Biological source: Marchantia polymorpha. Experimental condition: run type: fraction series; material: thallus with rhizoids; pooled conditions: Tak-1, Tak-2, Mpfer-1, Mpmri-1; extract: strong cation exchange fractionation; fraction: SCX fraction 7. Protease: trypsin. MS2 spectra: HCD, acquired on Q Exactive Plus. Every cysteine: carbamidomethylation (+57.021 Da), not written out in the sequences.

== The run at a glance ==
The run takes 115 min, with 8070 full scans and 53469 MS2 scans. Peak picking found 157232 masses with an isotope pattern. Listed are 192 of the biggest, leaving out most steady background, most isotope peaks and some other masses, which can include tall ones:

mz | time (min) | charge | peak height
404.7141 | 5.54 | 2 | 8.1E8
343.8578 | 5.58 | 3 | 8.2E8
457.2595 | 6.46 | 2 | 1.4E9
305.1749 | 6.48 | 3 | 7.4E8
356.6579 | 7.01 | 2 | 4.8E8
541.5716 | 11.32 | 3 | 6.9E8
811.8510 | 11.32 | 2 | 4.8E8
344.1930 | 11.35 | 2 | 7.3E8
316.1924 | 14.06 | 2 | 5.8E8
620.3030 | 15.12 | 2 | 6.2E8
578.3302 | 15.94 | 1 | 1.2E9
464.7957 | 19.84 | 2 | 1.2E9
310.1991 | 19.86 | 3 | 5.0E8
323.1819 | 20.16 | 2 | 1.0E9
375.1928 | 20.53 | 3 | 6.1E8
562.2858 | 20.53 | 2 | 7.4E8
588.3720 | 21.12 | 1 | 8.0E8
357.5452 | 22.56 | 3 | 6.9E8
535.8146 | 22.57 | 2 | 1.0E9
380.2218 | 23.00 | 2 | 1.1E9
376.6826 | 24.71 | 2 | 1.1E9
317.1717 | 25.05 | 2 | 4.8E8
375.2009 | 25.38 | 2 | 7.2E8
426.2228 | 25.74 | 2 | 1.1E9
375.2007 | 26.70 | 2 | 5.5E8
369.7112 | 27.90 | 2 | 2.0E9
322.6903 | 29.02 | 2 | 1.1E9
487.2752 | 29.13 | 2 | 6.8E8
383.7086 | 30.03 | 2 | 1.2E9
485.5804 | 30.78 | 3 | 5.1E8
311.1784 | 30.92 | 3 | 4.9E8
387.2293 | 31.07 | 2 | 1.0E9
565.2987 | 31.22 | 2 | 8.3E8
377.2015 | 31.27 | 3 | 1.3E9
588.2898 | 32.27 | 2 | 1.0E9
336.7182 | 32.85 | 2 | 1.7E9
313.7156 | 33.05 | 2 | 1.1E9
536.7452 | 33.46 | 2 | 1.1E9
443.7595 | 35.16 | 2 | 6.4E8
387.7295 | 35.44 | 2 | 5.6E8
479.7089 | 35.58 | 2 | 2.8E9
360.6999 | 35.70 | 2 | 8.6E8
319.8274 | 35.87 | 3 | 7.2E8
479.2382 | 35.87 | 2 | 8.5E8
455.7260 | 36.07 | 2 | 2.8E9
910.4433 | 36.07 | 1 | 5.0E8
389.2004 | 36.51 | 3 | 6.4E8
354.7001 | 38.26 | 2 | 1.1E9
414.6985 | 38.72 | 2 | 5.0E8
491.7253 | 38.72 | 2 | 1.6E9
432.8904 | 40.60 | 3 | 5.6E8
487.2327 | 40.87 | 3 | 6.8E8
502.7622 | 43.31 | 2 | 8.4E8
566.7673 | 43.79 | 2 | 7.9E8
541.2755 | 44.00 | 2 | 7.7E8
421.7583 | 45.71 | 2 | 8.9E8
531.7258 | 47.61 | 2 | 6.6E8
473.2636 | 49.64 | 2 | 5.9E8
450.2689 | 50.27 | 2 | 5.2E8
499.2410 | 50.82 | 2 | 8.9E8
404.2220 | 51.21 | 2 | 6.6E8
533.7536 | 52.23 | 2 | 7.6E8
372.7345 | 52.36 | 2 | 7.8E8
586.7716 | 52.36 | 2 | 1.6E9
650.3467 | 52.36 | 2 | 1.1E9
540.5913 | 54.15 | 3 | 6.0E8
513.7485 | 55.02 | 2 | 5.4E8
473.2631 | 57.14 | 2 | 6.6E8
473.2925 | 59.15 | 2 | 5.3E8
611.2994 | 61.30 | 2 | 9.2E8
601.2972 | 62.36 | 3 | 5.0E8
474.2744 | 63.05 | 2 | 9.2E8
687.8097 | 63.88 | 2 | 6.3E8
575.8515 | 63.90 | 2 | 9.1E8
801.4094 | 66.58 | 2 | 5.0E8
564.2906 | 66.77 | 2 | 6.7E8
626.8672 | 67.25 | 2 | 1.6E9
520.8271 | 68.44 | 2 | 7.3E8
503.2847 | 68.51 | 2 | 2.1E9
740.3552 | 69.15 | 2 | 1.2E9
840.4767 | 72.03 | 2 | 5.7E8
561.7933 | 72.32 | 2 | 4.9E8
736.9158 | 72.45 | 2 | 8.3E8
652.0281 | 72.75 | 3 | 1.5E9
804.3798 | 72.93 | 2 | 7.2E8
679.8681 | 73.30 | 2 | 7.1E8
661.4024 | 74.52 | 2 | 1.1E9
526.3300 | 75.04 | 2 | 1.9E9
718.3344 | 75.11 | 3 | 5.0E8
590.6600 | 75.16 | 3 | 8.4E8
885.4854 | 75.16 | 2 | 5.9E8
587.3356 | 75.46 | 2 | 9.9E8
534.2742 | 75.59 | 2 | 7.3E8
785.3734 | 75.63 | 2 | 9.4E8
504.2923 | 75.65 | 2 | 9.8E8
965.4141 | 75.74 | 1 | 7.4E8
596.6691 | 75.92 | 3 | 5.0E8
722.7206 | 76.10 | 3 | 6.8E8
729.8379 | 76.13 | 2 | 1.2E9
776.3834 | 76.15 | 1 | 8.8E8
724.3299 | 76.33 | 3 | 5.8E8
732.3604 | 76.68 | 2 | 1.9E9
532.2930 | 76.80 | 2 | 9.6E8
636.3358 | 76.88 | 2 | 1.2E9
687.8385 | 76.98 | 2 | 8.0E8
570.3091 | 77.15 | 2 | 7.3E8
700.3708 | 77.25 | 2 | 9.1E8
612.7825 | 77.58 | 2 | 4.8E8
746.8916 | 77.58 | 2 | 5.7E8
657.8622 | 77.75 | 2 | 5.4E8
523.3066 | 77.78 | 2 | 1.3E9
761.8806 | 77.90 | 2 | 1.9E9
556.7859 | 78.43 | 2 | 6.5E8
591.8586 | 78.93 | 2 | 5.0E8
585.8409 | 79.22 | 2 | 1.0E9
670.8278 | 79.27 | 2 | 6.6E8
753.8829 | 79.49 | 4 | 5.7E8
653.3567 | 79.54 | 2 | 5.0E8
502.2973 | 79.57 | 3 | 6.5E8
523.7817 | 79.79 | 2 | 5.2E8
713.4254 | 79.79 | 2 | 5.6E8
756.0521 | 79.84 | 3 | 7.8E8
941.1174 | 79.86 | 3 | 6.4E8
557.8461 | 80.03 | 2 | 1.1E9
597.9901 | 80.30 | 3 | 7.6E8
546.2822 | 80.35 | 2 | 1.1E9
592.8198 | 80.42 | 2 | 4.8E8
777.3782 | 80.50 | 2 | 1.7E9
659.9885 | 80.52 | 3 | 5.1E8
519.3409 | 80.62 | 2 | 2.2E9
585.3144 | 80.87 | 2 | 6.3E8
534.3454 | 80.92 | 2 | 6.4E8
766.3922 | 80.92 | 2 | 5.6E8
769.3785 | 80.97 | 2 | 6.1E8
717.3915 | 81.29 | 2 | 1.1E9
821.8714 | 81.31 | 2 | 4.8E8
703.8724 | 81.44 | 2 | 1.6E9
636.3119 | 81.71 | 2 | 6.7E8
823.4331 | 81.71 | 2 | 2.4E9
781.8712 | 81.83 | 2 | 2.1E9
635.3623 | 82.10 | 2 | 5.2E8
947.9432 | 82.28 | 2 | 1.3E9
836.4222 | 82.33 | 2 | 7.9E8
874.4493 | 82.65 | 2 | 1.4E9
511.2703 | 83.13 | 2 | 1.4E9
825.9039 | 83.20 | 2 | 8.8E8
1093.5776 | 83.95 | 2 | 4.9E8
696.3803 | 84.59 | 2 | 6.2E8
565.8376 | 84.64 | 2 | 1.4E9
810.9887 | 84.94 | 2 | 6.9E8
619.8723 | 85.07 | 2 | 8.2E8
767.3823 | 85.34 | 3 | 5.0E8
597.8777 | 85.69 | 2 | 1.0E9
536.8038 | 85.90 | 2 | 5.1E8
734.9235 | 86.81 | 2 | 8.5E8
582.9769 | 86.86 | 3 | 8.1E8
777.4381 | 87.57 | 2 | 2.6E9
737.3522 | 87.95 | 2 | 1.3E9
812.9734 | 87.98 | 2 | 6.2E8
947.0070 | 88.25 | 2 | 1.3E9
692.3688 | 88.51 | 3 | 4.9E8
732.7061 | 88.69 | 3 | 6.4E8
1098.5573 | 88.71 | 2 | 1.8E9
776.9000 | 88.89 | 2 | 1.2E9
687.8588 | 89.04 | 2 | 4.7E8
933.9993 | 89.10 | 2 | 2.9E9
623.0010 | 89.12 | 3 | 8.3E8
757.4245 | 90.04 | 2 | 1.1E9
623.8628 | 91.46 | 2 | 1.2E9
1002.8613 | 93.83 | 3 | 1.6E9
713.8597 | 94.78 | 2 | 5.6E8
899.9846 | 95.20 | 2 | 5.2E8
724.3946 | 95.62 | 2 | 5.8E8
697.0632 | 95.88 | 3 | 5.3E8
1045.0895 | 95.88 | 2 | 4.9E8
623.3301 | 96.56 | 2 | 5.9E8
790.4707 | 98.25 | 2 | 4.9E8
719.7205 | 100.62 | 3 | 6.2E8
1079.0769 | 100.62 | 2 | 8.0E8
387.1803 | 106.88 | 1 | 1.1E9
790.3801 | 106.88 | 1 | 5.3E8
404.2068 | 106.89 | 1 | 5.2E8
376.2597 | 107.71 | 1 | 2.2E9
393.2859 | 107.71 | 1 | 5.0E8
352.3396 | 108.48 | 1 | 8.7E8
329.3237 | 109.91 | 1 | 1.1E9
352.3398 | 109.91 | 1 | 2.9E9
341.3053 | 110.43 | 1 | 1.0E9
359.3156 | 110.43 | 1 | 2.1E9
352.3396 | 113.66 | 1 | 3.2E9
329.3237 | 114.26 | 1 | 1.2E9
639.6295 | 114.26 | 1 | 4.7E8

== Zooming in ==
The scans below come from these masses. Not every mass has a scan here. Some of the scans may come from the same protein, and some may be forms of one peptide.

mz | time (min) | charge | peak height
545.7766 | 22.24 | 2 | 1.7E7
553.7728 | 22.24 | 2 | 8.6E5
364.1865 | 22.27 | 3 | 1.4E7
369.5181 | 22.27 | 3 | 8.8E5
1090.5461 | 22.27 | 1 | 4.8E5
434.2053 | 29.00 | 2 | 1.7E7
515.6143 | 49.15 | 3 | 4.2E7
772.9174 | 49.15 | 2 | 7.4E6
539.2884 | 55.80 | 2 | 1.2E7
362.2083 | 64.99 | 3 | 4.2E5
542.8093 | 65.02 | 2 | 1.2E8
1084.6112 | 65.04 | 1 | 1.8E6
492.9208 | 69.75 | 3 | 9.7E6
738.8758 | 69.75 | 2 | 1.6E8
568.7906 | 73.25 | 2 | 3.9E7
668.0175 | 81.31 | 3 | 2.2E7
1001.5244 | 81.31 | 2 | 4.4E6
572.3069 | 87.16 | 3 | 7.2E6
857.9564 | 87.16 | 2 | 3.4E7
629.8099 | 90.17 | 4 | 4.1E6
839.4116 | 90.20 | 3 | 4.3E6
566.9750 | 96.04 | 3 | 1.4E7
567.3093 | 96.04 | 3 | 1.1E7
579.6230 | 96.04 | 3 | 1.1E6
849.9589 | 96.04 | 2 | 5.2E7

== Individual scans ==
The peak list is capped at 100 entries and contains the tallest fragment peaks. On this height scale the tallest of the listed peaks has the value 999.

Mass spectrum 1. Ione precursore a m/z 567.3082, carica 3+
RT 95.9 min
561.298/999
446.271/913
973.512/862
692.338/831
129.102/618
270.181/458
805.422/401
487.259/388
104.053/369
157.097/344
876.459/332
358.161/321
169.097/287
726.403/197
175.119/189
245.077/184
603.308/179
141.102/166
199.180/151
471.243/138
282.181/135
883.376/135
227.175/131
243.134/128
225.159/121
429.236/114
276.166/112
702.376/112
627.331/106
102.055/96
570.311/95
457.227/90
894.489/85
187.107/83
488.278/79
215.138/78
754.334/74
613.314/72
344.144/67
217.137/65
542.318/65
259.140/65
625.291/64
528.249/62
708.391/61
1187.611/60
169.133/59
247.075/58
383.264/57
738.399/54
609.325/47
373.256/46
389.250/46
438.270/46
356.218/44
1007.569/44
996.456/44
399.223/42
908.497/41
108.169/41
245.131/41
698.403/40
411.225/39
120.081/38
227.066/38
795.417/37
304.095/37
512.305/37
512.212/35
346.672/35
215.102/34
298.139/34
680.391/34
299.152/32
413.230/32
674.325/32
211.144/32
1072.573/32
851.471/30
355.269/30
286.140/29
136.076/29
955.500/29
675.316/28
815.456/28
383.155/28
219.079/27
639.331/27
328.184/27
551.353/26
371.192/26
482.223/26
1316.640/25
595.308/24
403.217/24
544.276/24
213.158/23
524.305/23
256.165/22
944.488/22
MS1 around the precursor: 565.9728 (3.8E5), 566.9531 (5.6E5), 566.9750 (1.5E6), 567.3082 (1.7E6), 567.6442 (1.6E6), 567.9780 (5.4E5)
Marked peaks: 102.06 Imm-E, 104.05 Imm-M, 129.10 a2+, 141.10 int. PA-CO, 157.10 b2+, 169.10 int. PA, 175.12 y1+, 187.11 int. DV-CO, 199.18 int. LL-CO, 213.16 int. VL, 215.10 int. DV, 215.14 int. LT, 217.14 int. LM-CO, 219.08 int. MD-CO, 227.07 int. ED-H2O, 227.18 int. LL, 243.13 int. LE, 245.08 int. ED, 245.13 int. LM, 247.08 int. MD, 259.14 y2-NH3+, 270.18 b3+, 276.17 y2+, 282.18 int. PAL, 286.14 int. DGL, 304.10 int. MDG, 344.14 int. EDV, 346.67 y6++, 355.27 a4+, 356.22 int. LLE, 358.16 int. LED, 383.26 b4+, 389.25 y3+, 403.22 y7++, 446.27 y4+, 457.23 int. LEDV, 471.24 int. LLED, 487.26 y9++, 512.31 b5+, 528.25 int. PALMD, 544.28 y5-NH3+, 561.30 y5+, 609.33 b6-H2O+, 627.33 b6+, 674.33 y6-H2O+, 675.32 y6-NH3+, 692.34 y6+, 698.40 a7+, 708.39 b7-H2O+, 726.40 b7+, 805.42 y7+, 876.46 y8+, 894.49 b9+, 955.50 y9-H2O+, 973.51 y9+, 1007.57 b10+, 1072.57 y10+, 1187.61 y11+, 1316.64 y12+
Ranked matches:
- GVLLEDVPALMDGLTR isolated at M+1 | 99%
Source protein: Ferredoxin--nitrite reductase, chloroplastic (Mp_3g24720, A0AAF6B4F9)

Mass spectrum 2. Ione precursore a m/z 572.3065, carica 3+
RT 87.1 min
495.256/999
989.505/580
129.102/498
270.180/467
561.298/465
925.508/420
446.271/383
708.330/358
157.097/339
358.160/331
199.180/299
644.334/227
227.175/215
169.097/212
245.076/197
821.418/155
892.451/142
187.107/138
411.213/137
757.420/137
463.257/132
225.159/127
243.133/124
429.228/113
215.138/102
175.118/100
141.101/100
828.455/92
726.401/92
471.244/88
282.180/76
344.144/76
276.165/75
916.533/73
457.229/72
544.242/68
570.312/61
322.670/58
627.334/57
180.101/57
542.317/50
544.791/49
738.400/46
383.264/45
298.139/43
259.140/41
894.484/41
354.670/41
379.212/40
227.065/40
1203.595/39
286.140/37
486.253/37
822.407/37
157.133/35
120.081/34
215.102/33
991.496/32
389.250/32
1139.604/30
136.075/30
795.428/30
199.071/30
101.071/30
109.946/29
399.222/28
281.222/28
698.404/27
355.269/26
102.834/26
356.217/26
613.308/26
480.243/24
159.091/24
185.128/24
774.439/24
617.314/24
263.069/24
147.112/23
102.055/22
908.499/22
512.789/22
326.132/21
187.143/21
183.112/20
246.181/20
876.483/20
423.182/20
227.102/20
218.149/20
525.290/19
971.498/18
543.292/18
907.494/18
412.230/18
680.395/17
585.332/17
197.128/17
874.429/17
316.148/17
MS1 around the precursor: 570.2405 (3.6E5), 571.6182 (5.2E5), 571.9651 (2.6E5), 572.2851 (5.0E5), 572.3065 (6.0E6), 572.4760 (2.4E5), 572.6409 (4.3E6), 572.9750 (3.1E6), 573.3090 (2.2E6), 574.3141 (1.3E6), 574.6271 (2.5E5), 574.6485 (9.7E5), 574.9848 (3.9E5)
Marked peaks: 102.06 Imm-E, 129.10 a2+, 141.10 int. PA-CO, 157.10 b2+, 157.13 int. AL-CO, 169.10 int. PA, 175.12 y1+, 185.13 int. AL, 187.11 int. DV-CO, 187.14 int. LT-CO, 197.13 int. VP, 199.18 int. LL-CO, 215.10 int. DV, 215.14 int. LT, 227.07 int. ED-H2O, 227.18 int. LL, 243.13 int. LE, 245.08 int. ED, 259.14 y2-NH3+, 263.07 int. M[Oxidation]D, 270.18 b3+, 276.17 y2+, 282.18 int. PAL, 286.14 int. DGL, 322.67 y6-CH4SO++, 326.13 int. EDV-H2O, 344.14 int. EDV, 354.67 y6++, 355.27 a4+, 356.22 int. LLE, 358.16 int. LED, 379.21 y7-CH4SO++, 383.26 b4+, 389.25 y3+, 411.21 y7++, 446.27 y4+, 457.23 int. LEDV, 463.26 y9-CH4SO++, 471.24 int. LLED, 486.25 y9-H2O++, 495.26 y9++, 512.79 y10-CH4SO++, 543.29 y5-H2O+, 544.24 int. PALM[Oxidation]D, 544.79 y10++, 561.30 y5+, 627.33 b6+, 644.33 y6-CH4SO+, 698.40 a7+, 708.33 y6+, 726.40 b7+, 757.42 y7-CH4SO+, 821.42 y7+, 828.46 y8-CH4SO+, 876.48 b9-H2O+, 892.45 y8+, 894.48 b9+, 925.51 y9-CH4SO+, 971.50 y9-H2O+, 989.51 y9+, 1139.60 y11-CH4SO+, 1203.60 y11+
Ranked matches:
- GVLLEDVPALM[Oxidation]DGLTR | 99%
Source protein: Ferredoxin--nitrite reductase, chloroplastic (Mp_3g24720, A0AAF6B4F9)

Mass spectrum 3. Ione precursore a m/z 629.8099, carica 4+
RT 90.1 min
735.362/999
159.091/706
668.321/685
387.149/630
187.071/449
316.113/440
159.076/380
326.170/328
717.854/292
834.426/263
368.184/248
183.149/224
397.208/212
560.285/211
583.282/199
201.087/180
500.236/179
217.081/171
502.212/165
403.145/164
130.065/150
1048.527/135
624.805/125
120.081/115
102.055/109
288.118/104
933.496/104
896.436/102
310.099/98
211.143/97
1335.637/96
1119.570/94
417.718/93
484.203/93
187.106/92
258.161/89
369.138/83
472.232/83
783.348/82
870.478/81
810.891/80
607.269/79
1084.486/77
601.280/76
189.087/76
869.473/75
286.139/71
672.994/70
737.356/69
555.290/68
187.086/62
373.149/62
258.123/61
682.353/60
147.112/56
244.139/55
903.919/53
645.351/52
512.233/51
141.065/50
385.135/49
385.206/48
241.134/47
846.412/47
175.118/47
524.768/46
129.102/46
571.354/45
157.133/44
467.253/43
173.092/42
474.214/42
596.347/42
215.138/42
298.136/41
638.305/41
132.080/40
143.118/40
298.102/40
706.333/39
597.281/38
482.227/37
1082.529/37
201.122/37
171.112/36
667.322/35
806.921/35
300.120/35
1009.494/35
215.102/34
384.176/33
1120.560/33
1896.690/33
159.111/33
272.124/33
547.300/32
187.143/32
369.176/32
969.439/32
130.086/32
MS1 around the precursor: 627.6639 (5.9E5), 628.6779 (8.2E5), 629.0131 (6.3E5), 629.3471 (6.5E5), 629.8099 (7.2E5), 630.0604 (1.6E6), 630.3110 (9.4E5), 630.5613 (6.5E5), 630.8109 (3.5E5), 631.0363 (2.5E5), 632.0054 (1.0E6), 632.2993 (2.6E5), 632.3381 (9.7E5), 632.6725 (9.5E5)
Marked peaks: 102.06 Imm-E, 159.08 a2+, 159.09 Imm-W, 173.09 y2-CH4SO+, 183.15 int. IP-CO, 187.07 b2+, 189.09 int. SE-CO, 201.09 int. AE, 211.14 int. IP, 215.10 int. DV, 217.08 int. SE, 258.12 int. AW, 272.12 int. AEA, 286.14 int. ADV, 288.12 a3+, 298.10 b3-H2O+, 316.11 b3+, 326.17 int. PLD, 368.18 y6++, 369.14 b4-H2O+, 387.15 b4+, 397.21 int. PLDA, 417.72 y7++, 467.25 y8++, 482.23 b5-H2O+, 500.24 b5+, 524.77 y9++, 560.29 y10++, 597.28 b6+, 624.81 y11++, 638.31 y5+, 668.32 y12++, 717.85 y13++, 735.36 y6+, 810.89 y14++, 834.43 y7+, 846.41 y15++, 896.44 b9+, 903.92 y16++, 933.50 y8+, 1048.53 y9+, 1082.53 b10+, 1119.57 y10+, 1335.64 y12+
Ranked matches:
- DAEAIPLDAWVSEADVVPLCKAM[Oxidation] | 90%
Source protein: Ferredoxin--nitrite reductase, chloroplastic (Mp_3g24720, A0AAF6B4F9)

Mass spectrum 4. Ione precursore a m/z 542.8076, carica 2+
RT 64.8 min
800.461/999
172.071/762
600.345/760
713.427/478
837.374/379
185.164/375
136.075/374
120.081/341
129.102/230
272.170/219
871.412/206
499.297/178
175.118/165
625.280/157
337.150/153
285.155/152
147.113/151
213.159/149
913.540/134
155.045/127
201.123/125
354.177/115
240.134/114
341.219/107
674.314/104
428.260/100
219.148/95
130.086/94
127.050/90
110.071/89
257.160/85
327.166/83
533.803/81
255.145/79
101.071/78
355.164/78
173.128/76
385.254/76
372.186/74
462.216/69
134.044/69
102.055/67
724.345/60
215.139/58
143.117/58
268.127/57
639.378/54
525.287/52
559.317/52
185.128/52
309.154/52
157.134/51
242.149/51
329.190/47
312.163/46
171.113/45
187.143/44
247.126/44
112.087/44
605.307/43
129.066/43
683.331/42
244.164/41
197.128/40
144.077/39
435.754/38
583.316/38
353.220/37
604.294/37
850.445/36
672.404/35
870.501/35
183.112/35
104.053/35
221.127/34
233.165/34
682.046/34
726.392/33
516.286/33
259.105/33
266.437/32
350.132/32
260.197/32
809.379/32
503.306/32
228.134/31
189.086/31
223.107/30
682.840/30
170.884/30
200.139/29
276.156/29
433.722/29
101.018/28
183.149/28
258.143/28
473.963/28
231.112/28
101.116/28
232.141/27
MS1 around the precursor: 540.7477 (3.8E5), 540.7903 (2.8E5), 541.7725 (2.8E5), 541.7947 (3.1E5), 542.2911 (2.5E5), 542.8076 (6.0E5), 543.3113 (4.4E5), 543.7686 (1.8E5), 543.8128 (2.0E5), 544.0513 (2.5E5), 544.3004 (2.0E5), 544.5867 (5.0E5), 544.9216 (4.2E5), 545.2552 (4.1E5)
Marked peaks: 112.09 Imm-R-NH3, 144.08 a2+, 155.05 b2-NH3+, 172.07 b2+, 173.13 int. LS-CO, 175.12 y1+, 183.11 int. LS-H2O, 187.14 int. IT-CO, 197.13 int. IT-H2O, 200.14 int. NL-CO, 201.12 int. LS, 215.14 int. IT, 228.13 int. NL, 255.15 y2-NH3+, 257.16 a3+, 268.13 b3-NH3+, 272.17 y2+, 285.16 b3+, 354.18 b4-H2O+, 355.16 b4-NH3+, 372.19 b4+, 385.25 y3+, 499.30 y4+, 533.80 precursor-H2O++, 583.32 y5-NH3+, 600.35 y5+, 683.33 b7-NH3+, 713.43 y6+, 800.46 y7+, 913.54 y8+
Ranked matches:
- GNLSITNLPR | 99%
Source protein: Ferredoxin--nitrite reductase, chloroplastic (Mp_3g24720, A0AAF6B4F9)

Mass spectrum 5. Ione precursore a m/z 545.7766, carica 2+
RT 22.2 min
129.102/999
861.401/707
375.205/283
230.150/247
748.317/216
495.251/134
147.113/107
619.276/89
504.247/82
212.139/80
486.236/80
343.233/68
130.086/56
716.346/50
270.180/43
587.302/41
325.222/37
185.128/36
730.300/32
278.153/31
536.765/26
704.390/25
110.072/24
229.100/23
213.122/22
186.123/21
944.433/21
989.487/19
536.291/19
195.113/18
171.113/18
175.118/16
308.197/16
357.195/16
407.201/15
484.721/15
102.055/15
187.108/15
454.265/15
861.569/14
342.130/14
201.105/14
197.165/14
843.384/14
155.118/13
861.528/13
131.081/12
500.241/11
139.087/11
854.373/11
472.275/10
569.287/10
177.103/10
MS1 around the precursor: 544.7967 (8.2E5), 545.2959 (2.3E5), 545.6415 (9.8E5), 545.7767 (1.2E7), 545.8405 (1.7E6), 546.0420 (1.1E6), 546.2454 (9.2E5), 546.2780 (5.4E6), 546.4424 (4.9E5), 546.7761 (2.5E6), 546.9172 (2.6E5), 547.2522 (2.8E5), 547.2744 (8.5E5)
Marked peaks: 102.06 Imm-E, 129.10 y1-H2O+, 130.09 y1-NH3+, 147.11 y1+, 201.11 int. PM-CO, 212.14 b2-H2O+, 213.12 b2-NH3+, 229.10 int. PM, 230.15 b2+, 278.15 y2+, 325.22 b3-H2O+, 342.13 int. DEP, 343.23 b3+, 357.20 y3-H2O+, 375.21 y3+, 407.20 b7++, 454.27 b4-H2O+, 472.28 b4+, 486.24 y4-H2O+, 495.25 y8++, 504.25 y4+, 536.77 precursor-H2O++, 569.29 b5-H2O+, 587.30 b5+, 619.28 y5+, 716.35 b6+, 730.30 y6-H2O+, 748.32 y6+, 843.38 y7-H2O+, 861.40 y7+, 944.43 b8+, 989.49 y8+
Ranked matches:
- TKLEDEPMK | 99%
Source protein: Ferredoxin--nitrite reductase, chloroplastic (Mp_3g24720, A0AAF6B4F9)

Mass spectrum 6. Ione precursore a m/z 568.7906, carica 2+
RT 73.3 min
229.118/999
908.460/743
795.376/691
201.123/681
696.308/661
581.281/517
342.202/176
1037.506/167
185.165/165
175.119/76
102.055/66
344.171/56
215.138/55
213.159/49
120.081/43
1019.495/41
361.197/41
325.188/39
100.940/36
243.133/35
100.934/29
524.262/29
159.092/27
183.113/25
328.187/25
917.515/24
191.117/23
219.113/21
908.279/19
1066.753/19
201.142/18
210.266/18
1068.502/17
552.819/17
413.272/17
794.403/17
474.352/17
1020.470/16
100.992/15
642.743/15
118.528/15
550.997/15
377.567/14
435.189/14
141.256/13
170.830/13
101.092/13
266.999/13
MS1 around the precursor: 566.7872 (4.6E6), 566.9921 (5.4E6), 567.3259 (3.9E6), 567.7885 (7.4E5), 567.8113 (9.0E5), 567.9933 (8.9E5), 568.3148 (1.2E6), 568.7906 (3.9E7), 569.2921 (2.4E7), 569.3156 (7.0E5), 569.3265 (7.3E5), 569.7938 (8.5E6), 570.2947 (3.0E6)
Marked peaks: 102.06 Imm-E, 159.09 Imm-W, 175.12 y1+, 185.17 int. IV-CO, 201.12 a2+, 213.16 int. IV, 215.14 int. EI-CO, 229.12 b2+, 243.13 int. EI, 328.19 int. IVD, 342.20 b3+, 344.17 y2-NH3+, 361.20 y2+, 435.19 int. VDGY, 524.26 y3+, 581.28 y4+, 696.31 y5+, 795.38 y6+, 908.46 y7+, 1019.50 y8-H2O+, 1020.47 y8-NH3+, 1037.51 y8+
Ranked matches:
- VEIVDGYWR | 99%
Source protein: Ferredoxin--nitrite reductase, chloroplastic (Mp_3g24720, A0AAF6B4F9)

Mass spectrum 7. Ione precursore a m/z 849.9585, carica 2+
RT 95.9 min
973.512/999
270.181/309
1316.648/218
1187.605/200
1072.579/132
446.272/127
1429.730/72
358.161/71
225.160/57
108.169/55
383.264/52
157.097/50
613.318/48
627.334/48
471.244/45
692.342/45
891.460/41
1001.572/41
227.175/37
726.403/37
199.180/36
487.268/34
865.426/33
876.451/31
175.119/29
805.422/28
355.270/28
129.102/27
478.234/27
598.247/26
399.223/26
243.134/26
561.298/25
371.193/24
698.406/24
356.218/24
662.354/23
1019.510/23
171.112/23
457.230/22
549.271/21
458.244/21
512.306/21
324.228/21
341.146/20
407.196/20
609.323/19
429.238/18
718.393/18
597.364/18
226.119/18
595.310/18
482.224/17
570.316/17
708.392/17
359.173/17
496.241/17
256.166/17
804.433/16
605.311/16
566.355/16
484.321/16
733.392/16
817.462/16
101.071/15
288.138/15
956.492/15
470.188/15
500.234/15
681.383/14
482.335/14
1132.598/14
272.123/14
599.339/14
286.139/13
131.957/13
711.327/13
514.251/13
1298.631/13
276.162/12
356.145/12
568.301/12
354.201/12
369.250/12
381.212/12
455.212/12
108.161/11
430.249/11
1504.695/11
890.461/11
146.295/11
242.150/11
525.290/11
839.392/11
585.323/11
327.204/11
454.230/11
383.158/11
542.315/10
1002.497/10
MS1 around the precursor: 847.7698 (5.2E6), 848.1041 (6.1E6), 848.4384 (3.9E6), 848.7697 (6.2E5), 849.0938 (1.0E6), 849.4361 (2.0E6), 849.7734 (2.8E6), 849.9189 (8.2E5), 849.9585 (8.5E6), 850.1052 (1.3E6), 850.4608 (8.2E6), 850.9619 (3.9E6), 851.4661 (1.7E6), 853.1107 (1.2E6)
Relative to scan 2, the neutral mass is about 16.00 Da lighter. Recurring here: that scan's b2+, b3+, b4+, b6+, b7+, y1+, y4+ and y5+. Moved by the same mass: scan 2's y6+ to 692.34, y7+ to 805.42, y8+ to 876.45, y9+ to 973.51, y11+ to 1187.61.
Marked peaks: 129.10 a2+, 157.10 b2+, 175.12 y1+, 199.18 int. LL-CO, 227.18 int. LL, 243.13 int. LE, 270.18 b3+, 286.14 int. DGL, 355.27 a4+, 356.22 int. LLE, 358.16 int. LED, 383.26 b4+, 446.27 y4+, 457.23 int. LEDV, 471.24 int. LLED, 512.31 b5+, 561.30 y5+, 599.34 a6+, 609.32 b6-H2O+, 627.33 b6+, 692.34 y6+, 698.41 a7+, 708.39 b7-H2O+, 726.40 b7+, 805.42 y7+, 876.45 y8+, 956.49 y9-NH3+, 973.51 y9+, 1072.58 y10+, 1187.61 y11+, 1298.63 y12-H2O+, 1316.65 y12+, 1429.73 y13+
Ranked matches:
- GVLLEDVPALMDGLTR | 99%
Source protein: Ferredoxin--nitrite reductase, chloroplastic (Mp_3g24720, A0AAF6B4F9)
Probably co-isolated: VAVGMVFLPQDEQLQSAALAAMEK, 3+, precursor 849.44. Ions: 171.11 b2+, 327.20 b4+, 407.20 y3+, 458.24 b5+, 478.23 y4+, 549.27 y5+, 662.35 y6+, 733.39 y7+, 817.46 b8+, 891.46 y9+, 1132.60 y11+

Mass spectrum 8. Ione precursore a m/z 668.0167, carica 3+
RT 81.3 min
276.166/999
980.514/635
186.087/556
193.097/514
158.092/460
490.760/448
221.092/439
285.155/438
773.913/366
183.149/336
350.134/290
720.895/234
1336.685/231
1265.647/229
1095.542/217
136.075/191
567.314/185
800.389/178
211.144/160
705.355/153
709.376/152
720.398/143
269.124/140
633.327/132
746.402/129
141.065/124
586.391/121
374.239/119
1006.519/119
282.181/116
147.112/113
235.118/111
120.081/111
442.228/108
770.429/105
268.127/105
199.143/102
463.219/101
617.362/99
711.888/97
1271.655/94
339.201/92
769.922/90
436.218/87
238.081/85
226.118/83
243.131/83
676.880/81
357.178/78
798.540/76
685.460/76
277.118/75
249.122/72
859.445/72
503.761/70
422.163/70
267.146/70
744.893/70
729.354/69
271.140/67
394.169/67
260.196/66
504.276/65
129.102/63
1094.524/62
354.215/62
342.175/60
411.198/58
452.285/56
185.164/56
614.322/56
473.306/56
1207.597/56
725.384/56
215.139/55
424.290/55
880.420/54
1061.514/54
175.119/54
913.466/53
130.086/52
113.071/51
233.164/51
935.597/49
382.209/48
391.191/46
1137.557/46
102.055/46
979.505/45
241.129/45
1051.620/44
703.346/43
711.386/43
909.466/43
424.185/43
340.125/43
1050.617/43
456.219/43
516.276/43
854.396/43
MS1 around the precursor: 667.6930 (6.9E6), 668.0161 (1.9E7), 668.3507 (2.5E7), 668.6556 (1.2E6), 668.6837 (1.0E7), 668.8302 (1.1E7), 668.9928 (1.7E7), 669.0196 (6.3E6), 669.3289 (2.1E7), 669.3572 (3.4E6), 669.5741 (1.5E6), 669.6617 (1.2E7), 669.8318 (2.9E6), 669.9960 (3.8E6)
Marked peaks: 102.06 Imm-E, 158.09 a2+, 175.12 y1+, 183.15 int. PI-CO, 186.09 b2+, 211.14 int. PI, 215.14 int. EI-CO, 235.12 int. PH, 243.13 int. EI, 267.15 b3-H2O+, 268.13 b3-NH3+, 269.12 int. GNP, 271.14 int. VGN, 276.17 y2+, 282.18 int. PIA, 285.16 b3+, 339.20 int. PIAG, 342.18 b4+, 357.18 int. AGID, 382.21 int. GNPI, 391.19 y3+, 452.29 int. PIAGI, 456.22 b5+, 490.76 y8++, 504.28 y4+, 567.31 int. PIAGID, 617.36 y5+, 633.33 y11++, 705.36 int. PHEIID, 725.38 y13++, 746.40 y6+, 773.91 y14++, 859.45 y16++, 980.51 y8+, 1095.54 y9+, 1265.65 y11+, 1336.69 y12+
Ranked matches:
- NAVGNPIAGIDPHEIIDTR | 99%
Source protein: Ferredoxin--nitrite reductase, chloroplastic (Mp_3g24720, A0AAF6B4F9)

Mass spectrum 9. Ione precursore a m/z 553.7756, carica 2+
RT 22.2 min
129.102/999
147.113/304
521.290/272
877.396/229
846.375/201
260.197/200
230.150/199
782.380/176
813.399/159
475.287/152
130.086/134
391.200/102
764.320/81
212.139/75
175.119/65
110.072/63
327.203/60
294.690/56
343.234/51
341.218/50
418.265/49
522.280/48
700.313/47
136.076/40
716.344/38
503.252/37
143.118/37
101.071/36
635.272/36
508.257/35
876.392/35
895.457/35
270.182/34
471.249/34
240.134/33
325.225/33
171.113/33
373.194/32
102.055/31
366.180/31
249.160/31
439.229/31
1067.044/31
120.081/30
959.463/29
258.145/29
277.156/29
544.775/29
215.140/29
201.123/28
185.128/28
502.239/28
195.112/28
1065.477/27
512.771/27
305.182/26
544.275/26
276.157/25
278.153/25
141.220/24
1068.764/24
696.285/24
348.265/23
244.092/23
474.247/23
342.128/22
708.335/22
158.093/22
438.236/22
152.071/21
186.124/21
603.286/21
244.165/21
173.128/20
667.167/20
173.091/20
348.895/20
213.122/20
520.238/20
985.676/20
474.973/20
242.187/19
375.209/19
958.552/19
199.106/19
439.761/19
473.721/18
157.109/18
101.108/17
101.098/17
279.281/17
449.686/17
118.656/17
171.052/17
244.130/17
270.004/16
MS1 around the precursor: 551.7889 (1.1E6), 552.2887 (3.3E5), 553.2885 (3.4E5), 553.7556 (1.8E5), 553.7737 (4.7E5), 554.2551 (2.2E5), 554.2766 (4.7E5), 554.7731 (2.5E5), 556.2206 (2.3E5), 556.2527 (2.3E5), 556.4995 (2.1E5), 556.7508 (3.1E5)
Relative to scan 5, the neutral mass is about 16.00 Da heavier. Shared peaks include scan 5's b2+, b3+, b6+ and y1+. Moved by the same mass: scan 5's y3+ to 391.20, y4+ to 520.24, y5+ to 635.27, y6+ to 764.32, y7+ to 877.40.
Marked peaks: 101.11 Imm-K, 102.06 Imm-E, 129.10 y1-H2O+, 130.09 y1-NH3+, 147.11 y1+, 212.14 b2-H2O+, 213.12 b2-NH3+, 230.15 b2+, 325.23 b3-H2O+, 327.20 y3-CH4SO+, 342.13 int. DEP, 343.23 b3+, 391.20 y3+, 471.25 y8-CH4SO++, 503.25 y8++, 520.24 y4+, 635.27 y5+, 700.31 y6-CH4SO+, 716.34 b6+, 764.32 y6+, 813.40 b7+, 877.40 y7+
Ranked matches:
- TKLEDEPM[Oxidation]K | 99%
Source protein: Ferredoxin--nitrite reductase, chloroplastic (Mp_3g24720, A0AAF6B4F9)

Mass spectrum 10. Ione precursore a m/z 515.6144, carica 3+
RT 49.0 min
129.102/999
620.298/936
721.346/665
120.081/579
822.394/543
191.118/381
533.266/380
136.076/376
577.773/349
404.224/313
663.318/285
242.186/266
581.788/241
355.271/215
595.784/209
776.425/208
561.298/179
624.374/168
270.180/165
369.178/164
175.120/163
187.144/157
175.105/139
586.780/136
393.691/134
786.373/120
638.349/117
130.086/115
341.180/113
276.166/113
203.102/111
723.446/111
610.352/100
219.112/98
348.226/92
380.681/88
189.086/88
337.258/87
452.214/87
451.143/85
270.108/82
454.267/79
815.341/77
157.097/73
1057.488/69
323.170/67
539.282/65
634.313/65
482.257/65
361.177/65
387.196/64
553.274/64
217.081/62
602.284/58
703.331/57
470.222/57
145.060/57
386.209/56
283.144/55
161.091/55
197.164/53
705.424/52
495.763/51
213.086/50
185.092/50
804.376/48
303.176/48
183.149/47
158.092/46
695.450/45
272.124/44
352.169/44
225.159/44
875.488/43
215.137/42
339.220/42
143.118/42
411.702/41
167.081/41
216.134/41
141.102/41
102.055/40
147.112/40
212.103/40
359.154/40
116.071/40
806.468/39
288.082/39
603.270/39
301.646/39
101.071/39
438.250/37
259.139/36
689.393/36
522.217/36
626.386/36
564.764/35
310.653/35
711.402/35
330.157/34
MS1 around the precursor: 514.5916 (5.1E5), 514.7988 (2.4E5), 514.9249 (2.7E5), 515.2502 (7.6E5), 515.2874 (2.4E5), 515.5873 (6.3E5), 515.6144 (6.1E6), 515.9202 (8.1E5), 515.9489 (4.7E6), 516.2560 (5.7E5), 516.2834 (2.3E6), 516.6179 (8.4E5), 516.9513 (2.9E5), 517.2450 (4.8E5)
Marked peaks: 101.07 Imm-Q, 102.06 Imm-E, 129.10 int. GV-CO, 157.10 int. GV, 158.09 y1-NH3+, 161.09 int. TS-CO, 175.12 y1+, 185.09 int. PN[Deamidated]-CO, 189.09 int. TS, 203.10 int. TT, 213.09 int. PN[Deamidated], 217.08 int. SE, 225.16 b2-NH3+, 242.19 b2+, 259.14 y2-NH3+, 270.11 int. PN[Deamidated]G, 272.12 int. N[Deamidated]GV, 276.17 y2+, 301.65 y5-H2O++, 310.65 y5++, 337.26 b3-H2O+, 352.17 y6-H2O++, 355.27 b3+, 359.15 int. EQT, 361.18 y6++, 369.18 int. PN[Deamidated]GV, 387.20 y3-NH3+, 404.22 y3+, 411.70 y7++, 454.27 b9-H2O++, 470.22 int. PN[Deamidated]GVT, 533.27 y4+, 586.78 y11-H2O++, 595.78 y11++, 602.28 y5-H2O+, 603.27 y5-NH3+, 620.30 y5+, 624.37 b6+, 703.33 y6-H2O+, 705.42 b7-H2O+, 721.35 y6+, 723.45 b7+, 804.38 y7-H2O+, 806.47 b8-H2O+, 822.39 y7+
Ranked matches:
- LKLPN[Deamidated]GVTTSEQTR | 95%
Source protein: Ferredoxin--nitrite reductase, chloroplastic (Mp_3g24720, A0AAF6B4F9)

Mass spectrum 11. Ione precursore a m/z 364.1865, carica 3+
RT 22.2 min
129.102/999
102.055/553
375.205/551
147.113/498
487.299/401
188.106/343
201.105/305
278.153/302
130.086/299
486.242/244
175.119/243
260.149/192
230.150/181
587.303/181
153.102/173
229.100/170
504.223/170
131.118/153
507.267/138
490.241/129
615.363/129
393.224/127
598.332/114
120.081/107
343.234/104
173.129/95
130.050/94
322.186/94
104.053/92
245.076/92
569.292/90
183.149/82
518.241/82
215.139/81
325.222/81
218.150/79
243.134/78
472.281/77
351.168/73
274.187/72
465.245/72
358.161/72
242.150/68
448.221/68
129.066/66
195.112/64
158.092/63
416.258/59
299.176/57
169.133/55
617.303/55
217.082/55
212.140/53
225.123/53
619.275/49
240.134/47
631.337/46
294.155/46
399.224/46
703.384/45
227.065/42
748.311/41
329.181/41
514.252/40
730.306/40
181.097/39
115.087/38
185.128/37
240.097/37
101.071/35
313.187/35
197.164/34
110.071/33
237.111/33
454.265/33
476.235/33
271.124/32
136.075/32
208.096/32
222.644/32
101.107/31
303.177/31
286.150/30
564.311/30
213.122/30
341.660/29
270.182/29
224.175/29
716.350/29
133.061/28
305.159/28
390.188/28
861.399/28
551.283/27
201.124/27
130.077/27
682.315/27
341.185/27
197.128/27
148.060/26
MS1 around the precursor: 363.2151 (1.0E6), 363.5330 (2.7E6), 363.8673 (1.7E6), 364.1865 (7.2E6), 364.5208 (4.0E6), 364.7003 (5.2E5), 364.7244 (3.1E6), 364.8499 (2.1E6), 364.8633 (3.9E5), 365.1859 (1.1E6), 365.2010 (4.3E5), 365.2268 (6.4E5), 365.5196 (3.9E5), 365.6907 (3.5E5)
Same neutral mass as scan 5, in a different charge state and at about the same time. The peaks in common include that scan's b5+, b6+, y1+, y2+, y3+, y5+, y6+ and y7+.
Marked peaks: 101.11 Imm-K, 102.06 Imm-E, 104.05 Imm-M, 129.10 y1-H2O+, 130.09 y1-NH3+, 147.11 y1+, 188.11 y3++, 212.14 b2-H2O+, 213.12 b2-NH3+, 230.15 b2+, 278.15 y2+, 294.16 b5++, 325.22 b3-H2O+, 343.23 b3+, 358.16 int. LED, 375.21 y3+, 454.27 b4-H2O+, 486.24 y4-H2O+, 569.29 b5-H2O+, 587.30 b5+, 619.28 y5+, 716.35 b6+, 730.31 y6-H2O+, 748.31 y6+, 861.40 y7+
Ranked matches:
- TKLEDEPMK | 99%
Source protein: Ferredoxin--nitrite reductase, chloroplastic (Mp_3g24720, A0AAF6B4F9)

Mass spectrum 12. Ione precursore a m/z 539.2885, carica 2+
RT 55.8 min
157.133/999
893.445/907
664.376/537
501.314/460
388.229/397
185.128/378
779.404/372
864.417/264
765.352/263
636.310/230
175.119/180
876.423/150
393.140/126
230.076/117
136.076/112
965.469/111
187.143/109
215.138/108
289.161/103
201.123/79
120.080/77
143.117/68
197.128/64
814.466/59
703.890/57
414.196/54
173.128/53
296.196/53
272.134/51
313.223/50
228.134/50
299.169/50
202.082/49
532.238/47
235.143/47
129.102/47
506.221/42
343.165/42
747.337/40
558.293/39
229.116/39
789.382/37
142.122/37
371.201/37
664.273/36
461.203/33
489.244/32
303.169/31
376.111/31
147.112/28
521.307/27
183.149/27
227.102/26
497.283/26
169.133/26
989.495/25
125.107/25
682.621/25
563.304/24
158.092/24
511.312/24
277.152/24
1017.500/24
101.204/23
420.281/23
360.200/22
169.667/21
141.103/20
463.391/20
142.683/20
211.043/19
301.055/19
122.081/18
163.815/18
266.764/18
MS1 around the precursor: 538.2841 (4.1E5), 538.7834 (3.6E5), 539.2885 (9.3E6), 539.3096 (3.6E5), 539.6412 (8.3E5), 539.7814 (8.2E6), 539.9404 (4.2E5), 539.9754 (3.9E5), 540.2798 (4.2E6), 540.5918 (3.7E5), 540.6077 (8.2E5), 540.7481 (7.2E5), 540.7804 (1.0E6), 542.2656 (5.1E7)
Marked peaks: 136.08 Imm-Y, 157.13 a2+, 158.09 y1-NH3+, 175.12 y1+, 185.13 b2+, 202.08 int. ND-CO, 228.13 int. LN, 230.08 int. ND, 272.13 y2-NH3+, 277.15 int. YI, 289.16 y2+, 299.17 b3+, 371.20 y3-NH3+, 388.23 y3+, 393.14 int. NDY, 414.20 b4+, 501.31 y4+, 506.22 int. LNDY, 664.38 y5+, 779.40 y6+, 876.42 y7-NH3+, 893.45 y7+, 989.50 y8-NH3+
Ranked matches:
- ALNDYIVNR | 99%
Source protein: Ferredoxin--nitrite reductase, chloroplastic (Mp_3g24720, A0AAF6B4F9)

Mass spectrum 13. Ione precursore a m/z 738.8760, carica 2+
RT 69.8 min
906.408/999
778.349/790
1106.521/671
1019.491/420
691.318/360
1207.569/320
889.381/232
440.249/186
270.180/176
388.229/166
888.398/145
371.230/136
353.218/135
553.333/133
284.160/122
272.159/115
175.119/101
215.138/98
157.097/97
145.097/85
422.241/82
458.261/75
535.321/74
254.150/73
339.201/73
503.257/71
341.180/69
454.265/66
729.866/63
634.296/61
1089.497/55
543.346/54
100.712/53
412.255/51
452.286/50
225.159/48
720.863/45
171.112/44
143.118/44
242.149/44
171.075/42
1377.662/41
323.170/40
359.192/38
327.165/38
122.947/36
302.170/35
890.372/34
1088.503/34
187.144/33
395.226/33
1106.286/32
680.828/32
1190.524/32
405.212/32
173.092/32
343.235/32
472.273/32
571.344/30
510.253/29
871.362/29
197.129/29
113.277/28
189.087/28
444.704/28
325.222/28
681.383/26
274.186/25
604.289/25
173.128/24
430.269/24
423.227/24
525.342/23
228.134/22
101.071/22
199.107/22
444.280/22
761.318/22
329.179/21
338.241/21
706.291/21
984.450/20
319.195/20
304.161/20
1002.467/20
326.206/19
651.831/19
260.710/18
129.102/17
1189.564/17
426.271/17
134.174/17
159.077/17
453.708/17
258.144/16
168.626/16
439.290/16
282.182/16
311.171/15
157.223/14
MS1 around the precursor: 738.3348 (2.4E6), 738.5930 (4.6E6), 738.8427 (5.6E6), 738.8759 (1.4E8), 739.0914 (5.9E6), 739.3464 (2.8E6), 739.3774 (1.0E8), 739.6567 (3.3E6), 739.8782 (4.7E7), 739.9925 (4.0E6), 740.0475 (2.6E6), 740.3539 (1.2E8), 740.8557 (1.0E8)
Marked peaks: 101.07 Imm-Q, 129.10 a2+, 143.12 int. GL-CO, 157.10 b2+, 171.08 int. TS-H2O, 171.11 int. GL, 175.12 y1+, 187.14 int. LT-CO, 189.09 int. TS, 197.13 int. LT-H2O, 215.14 int. LT, 242.15 int. IQ, 254.15 int. GLT-H2O, 270.18 b3+, 272.16 int. GLT, 274.19 y2+, 284.16 int. LTS-H2O, 302.17 int. LTS, 311.17 int. SIQ-H2O, 329.18 int. SIQ, 343.24 a4+, 353.22 b4-H2O+, 359.19 int. GLTS, 371.23 b4+, 388.23 y3+, 440.25 b5-H2O+, 444.70 y8-H2O++, 453.71 y8++, 458.26 b5+, 503.26 y4+, 510.25 y9++, 543.35 a6+, 553.33 b6-H2O+, 571.34 b6+, 604.29 y11++, 634.30 y5+, 651.83 y12-H2O++, 680.83 y13-NH3++, 691.32 y6+, 729.87 precursor-H2O++, 761.32 y7-NH3+, 778.35 y7+, 888.40 y8-H2O+, 889.38 y8-NH3+, 906.41 y8+, 1002.47 y9-NH3+, 1019.49 y9+, 1088.50 y10-H2O+, 1089.50 y10-NH3+, 1106.52 y10+, 1189.56 y11-H2O+, 1207.57 y11+
Ranked matches:
- VGLTSIQSGMDNVR | 99%
Source protein: Ferredoxin--nitrite reductase, chloroplastic (Mp_3g24720, A0AAF6B4F9)

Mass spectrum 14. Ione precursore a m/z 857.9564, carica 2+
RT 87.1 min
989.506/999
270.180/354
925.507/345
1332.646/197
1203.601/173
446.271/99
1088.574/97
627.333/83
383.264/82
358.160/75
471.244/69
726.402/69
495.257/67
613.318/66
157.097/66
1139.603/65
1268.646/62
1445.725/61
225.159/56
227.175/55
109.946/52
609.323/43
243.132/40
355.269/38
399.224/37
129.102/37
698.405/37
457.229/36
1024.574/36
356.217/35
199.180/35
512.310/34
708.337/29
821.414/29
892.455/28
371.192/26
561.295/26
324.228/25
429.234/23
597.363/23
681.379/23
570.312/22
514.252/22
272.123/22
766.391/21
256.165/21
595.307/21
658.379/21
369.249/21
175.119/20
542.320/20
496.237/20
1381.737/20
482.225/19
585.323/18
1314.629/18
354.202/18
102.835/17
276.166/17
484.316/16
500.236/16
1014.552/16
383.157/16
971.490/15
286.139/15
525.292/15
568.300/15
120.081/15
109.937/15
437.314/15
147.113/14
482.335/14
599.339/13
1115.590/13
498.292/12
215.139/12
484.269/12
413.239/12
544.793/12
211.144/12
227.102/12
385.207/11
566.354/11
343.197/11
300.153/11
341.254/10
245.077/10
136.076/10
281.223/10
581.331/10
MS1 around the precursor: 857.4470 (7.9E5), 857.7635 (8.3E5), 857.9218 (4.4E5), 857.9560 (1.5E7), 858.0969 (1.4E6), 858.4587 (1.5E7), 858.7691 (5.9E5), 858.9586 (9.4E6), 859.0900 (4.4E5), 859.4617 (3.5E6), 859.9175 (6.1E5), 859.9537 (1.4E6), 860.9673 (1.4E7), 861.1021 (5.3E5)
The same neutral mass as scan 2, in a different charge state and at about the same time. Shared peaks include that scan's y5+, y6+, y7+, y8+, y9+, y9++, y10++ and y11+.
Marked peaks: 129.10 a2+, 157.10 b2+, 175.12 y1+, 199.18 int. LL-CO, 215.14 int. LT, 227.18 int. LL, 243.13 int. LE, 245.08 int. ED, 270.18 b3+, 276.17 y2+, 286.14 int. DGL, 355.27 a4+, 356.22 int. LLE, 358.16 int. LED, 383.26 b4+, 446.27 y4+, 457.23 int. LEDV, 471.24 int. LLED, 495.26 y9++, 512.31 b5+, 544.79 y10++, 561.30 y5+, 599.34 a6+, 609.32 b6-H2O+, 627.33 b6+, 698.41 a7+, 708.34 y6+, 726.40 b7+, 821.41 y7+, 892.46 y8+, 925.51 y9-CH4SO+, 971.49 y9-H2O+, 989.51 y9+, 1024.57 y10-CH4SO+, 1088.57 y10+, 1139.60 y11-CH4SO+, 1203.60 y11+, 1268.65 y12-CH4SO+, 1314.63 y12-H2O+, 1332.65 y12+, 1381.74 y13-CH4SO+, 1445.73 y13+
Ranked matches:
- GVLLEDVPALM[Oxidation]DGLTR | 99%
Source protein: Ferredoxin--nitrite reductase, chloroplastic (Mp_3g24720, A0AAF6B4F9)

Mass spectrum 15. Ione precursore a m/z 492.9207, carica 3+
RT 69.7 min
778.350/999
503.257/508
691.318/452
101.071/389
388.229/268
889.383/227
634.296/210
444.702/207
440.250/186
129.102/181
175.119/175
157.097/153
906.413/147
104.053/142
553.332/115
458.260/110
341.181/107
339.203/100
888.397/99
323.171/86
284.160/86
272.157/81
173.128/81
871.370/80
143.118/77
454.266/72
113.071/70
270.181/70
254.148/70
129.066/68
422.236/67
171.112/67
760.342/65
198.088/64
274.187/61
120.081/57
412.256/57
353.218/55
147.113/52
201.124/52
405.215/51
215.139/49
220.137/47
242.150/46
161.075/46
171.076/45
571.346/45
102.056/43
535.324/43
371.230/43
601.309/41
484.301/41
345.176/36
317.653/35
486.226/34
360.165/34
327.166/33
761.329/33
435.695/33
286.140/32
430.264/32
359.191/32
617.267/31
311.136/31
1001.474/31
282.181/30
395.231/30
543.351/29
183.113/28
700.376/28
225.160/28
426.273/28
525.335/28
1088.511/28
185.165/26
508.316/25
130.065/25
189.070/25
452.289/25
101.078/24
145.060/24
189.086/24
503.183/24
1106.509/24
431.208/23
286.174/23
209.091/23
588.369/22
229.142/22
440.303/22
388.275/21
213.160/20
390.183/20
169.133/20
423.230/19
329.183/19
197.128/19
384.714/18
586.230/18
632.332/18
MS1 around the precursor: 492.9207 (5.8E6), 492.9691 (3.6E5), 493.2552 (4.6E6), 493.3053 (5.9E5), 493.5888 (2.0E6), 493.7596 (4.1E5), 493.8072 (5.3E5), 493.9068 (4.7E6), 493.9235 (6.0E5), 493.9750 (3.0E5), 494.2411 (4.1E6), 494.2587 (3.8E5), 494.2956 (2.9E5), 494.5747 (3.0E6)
The same neutral mass as scan 13, at another charge and at about the same time. Shared peaks include that scan's y1+, y2+, y3+, y4+, y5+, y6+, y7+ and y8+.
Marked peaks: 101.07 Imm-Q, 104.05 Imm-M, 129.10 a2+, 143.12 int. GL-CO, 145.06 int. SG, 157.10 b2+, 161.08 int. GM-CO, 171.08 int. TS-H2O, 171.11 int. GL, 173.13 int. SI-CO, 175.12 y1+, 183.11 int. SI-H2O, 189.07 int. GM, 189.09 int. TS, 197.13 int. LT-H2O, 201.12 int. SI, 215.14 int. LT, 242.15 int. IQ, 270.18 b3+, 274.19 y2+, 317.65 y5++, 329.18 int. SIQ, 353.22 b4-H2O+, 359.19 int. GLTS, 371.23 b4+, 388.23 y3+, 430.26 a5+, 440.25 b5-H2O+, 444.70 y8-H2O++, 458.26 b5+, 486.23 y4-NH3+, 503.26 y4+, 543.35 a6+, 553.33 b6-H2O+, 571.35 b6+, 617.27 y5-NH3+, 634.30 y5+, 691.32 y6+, 760.34 y7-H2O+, 761.33 y7-NH3+, 778.35 y7+, 888.40 y8-H2O+, 889.38 y8-NH3+, 906.41 y8+, 1001.47 y9-H2O+, 1088.51 y10-H2O+
Ranked matches:
- VGLTSIQSGMDNVR | 99%
Source protein: Ferredoxin--nitrite reductase, chloroplastic (Mp_3g24720, A0AAF6B4F9)

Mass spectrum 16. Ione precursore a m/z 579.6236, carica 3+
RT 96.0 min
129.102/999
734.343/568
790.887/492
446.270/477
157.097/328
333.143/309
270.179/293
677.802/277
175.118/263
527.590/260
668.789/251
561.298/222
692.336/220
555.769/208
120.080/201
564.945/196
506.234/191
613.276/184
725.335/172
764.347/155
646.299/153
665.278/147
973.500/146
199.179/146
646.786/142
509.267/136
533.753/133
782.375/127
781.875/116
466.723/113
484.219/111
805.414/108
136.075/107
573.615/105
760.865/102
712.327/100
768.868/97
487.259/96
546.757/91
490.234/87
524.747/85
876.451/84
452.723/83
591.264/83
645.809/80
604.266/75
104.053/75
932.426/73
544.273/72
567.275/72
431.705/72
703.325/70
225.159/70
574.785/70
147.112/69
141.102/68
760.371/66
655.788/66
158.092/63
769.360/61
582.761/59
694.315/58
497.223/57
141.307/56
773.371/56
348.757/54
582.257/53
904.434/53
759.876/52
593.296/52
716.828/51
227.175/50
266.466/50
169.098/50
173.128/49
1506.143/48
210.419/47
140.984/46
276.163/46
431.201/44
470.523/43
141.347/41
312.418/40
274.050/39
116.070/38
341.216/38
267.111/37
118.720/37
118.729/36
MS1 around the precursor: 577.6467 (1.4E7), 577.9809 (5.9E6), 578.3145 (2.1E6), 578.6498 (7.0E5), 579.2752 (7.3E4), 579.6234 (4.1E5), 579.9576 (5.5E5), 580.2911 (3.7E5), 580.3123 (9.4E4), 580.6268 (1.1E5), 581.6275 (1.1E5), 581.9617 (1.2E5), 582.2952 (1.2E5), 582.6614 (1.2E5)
Relative to scan 7, this peptide measures about 37.95 Da heavier. The peaks in common include that scan's b3+, y1+, y4+, y5+, y6+, y7+, y8+ and y9+. Shifted by that mass: that scan's b6+ to 665.28, b7+ to 764.35.
Marked peaks: 104.05 Imm-M, 129.10 a2+, 141.10 int. PA-CO, 157.10 b2+, 158.09 y1-NH3+, 169.10 int. PA, 175.12 y1+, 199.18 int. LL-CO, 227.18 int. LL, 270.18 b3+, 276.16 y2+, 446.27 y4+, 487.26 y9++, 527.59 y14+++, 544.27 y5-NH3+, 561.30 y5+, 573.62 precursor-H2O+++, 604.27 y11-H2O++, 613.28 y11++, 665.28 b6+, 668.79 y12-H2O++, 677.80 y12++, 692.34 y6+, 725.34 y13-H2O++, 734.34 y13++, 764.35 b7+, 781.88 y14-H2O++, 782.38 y14-NH3++, 790.89 y14++, 805.41 y7+, 876.45 y8+, 904.43 a9+, 932.43 b9+, 973.50 y9+
Ranked matches:
- GVLLEDVPALMDGLTR and a calcium ion in place of two protons (+37.947 Da), position not fixed by the fragments | 90%
Source protein: Ferredoxin--nitrite reductase, chloroplastic (Mp_3g24720, A0AAF6B4F9)

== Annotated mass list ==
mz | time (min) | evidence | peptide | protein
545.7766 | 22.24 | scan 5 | TKLEDEPMK | Ferredoxin--nitrite reductase, chloroplastic (A0AAF6B4F9)
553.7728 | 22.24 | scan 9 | TKLEDEPM[Oxidation]K | Ferredoxin--nitrite reductase, chloroplastic (A0AAF6B4F9)
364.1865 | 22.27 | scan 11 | TKLEDEPMK | Ferredoxin--nitrite reductase, chloroplastic (A0AAF6B4F9)
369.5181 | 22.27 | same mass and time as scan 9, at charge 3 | TKLEDEPM[Oxidation]K | Ferredoxin--nitrite reductase, chloroplastic (A0AAF6B4F9)
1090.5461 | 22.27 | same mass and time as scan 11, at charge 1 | TKLEDEPMK | Ferredoxin--nitrite reductase, chloroplastic (A0AAF6B4F9)
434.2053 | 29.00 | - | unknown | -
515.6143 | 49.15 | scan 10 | LKLPN[Deamidated]GVTTSEQTR | Ferredoxin--nitrite reductase, chloroplastic (A0AAF6B4F9)
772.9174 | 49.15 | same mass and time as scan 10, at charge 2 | LKLPN[Deamidated]GVTTSEQTR | Ferredoxin--nitrite reductase, chloroplastic (A0AAF6B4F9)
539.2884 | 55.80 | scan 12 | ALNDYIVNR | Ferredoxin--nitrite reductase, chloroplastic (A0AAF6B4F9)
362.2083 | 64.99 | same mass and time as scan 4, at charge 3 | GNLSITNLPR | Ferredoxin--nitrite reductase, chloroplastic (A0AAF6B4F9)
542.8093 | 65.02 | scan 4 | GNLSITNLPR | Ferredoxin--nitrite reductase, chloroplastic (A0AAF6B4F9)
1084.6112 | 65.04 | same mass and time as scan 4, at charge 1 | GNLSITNLPR | Ferredoxin--nitrite reductase, chloroplastic (A0AAF6B4F9)
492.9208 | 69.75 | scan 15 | VGLTSIQSGMDNVR | Ferredoxin--nitrite reductase, chloroplastic (A0AAF6B4F9)
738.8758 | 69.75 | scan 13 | VGLTSIQSGMDNVR | Ferredoxin--nitrite reductase, chloroplastic (A0AAF6B4F9)
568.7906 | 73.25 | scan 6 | VEIVDGYWR | Ferredoxin--nitrite reductase, chloroplastic (A0AAF6B4F9)
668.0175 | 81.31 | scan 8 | NAVGNPIAGIDPHEIIDTR | Ferredoxin--nitrite reductase, chloroplastic (A0AAF6B4F9)
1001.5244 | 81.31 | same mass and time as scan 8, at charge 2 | NAVGNPIAGIDPHEIIDTR | Ferredoxin--nitrite reductase, chloroplastic (A0AAF6B4F9)
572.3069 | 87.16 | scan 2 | GVLLEDVPALM[Oxidation]DGLTR | Ferredoxin--nitrite reductase, chloroplastic (A0AAF6B4F9)
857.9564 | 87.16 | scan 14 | GVLLEDVPALM[Oxidation]DGLTR | Ferredoxin--nitrite reductase, chloroplastic (A0AAF6B4F9)
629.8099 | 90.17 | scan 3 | DAEAIPLDAWVSEADVVPLCKAM[Oxidation] | Ferredoxin--nitrite reductase, chloroplastic (A0AAF6B4F9)
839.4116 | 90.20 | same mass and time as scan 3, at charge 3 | DAEAIPLDAWVSEADVVPLCKAM[Oxidation] | Ferredoxin--nitrite reductase, chloroplastic (A0AAF6B4F9)
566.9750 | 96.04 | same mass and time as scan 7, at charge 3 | GVLLEDVPALMDGLTR | Ferredoxin--nitrite reductase, chloroplastic (A0AAF6B4F9)
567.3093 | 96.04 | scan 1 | GVLLEDVPALMDGLTR isolated at M+1 | Ferredoxin--nitrite reductase, chloroplastic (A0AAF6B4F9)
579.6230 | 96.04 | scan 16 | GVLLEDVPALMDGLTR + a calcium ion in place of two protons (+37.947 Da) (site open) | Ferredoxin--nitrite reductase, chloroplastic (A0AAF6B4F9)
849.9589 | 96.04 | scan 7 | GVLLEDVPALMDGLTR | Ferredoxin--nitrite reductase, chloroplastic (A0AAF6B4F9)

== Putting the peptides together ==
- Scans 1, 2, 3, 4, 5, 6, 7, 8, 9, 10, 11, 12, 13, 14, 15 and 16: 9 peptides of Ferredoxin--nitrite reductase, chloroplastic (Mp_3g24720, A0AAF6B4F9). These scans cover residues 89-97, 112-120, 172-185, 212-260, 265-273, 276-285 and 332-354 of its 618 residues.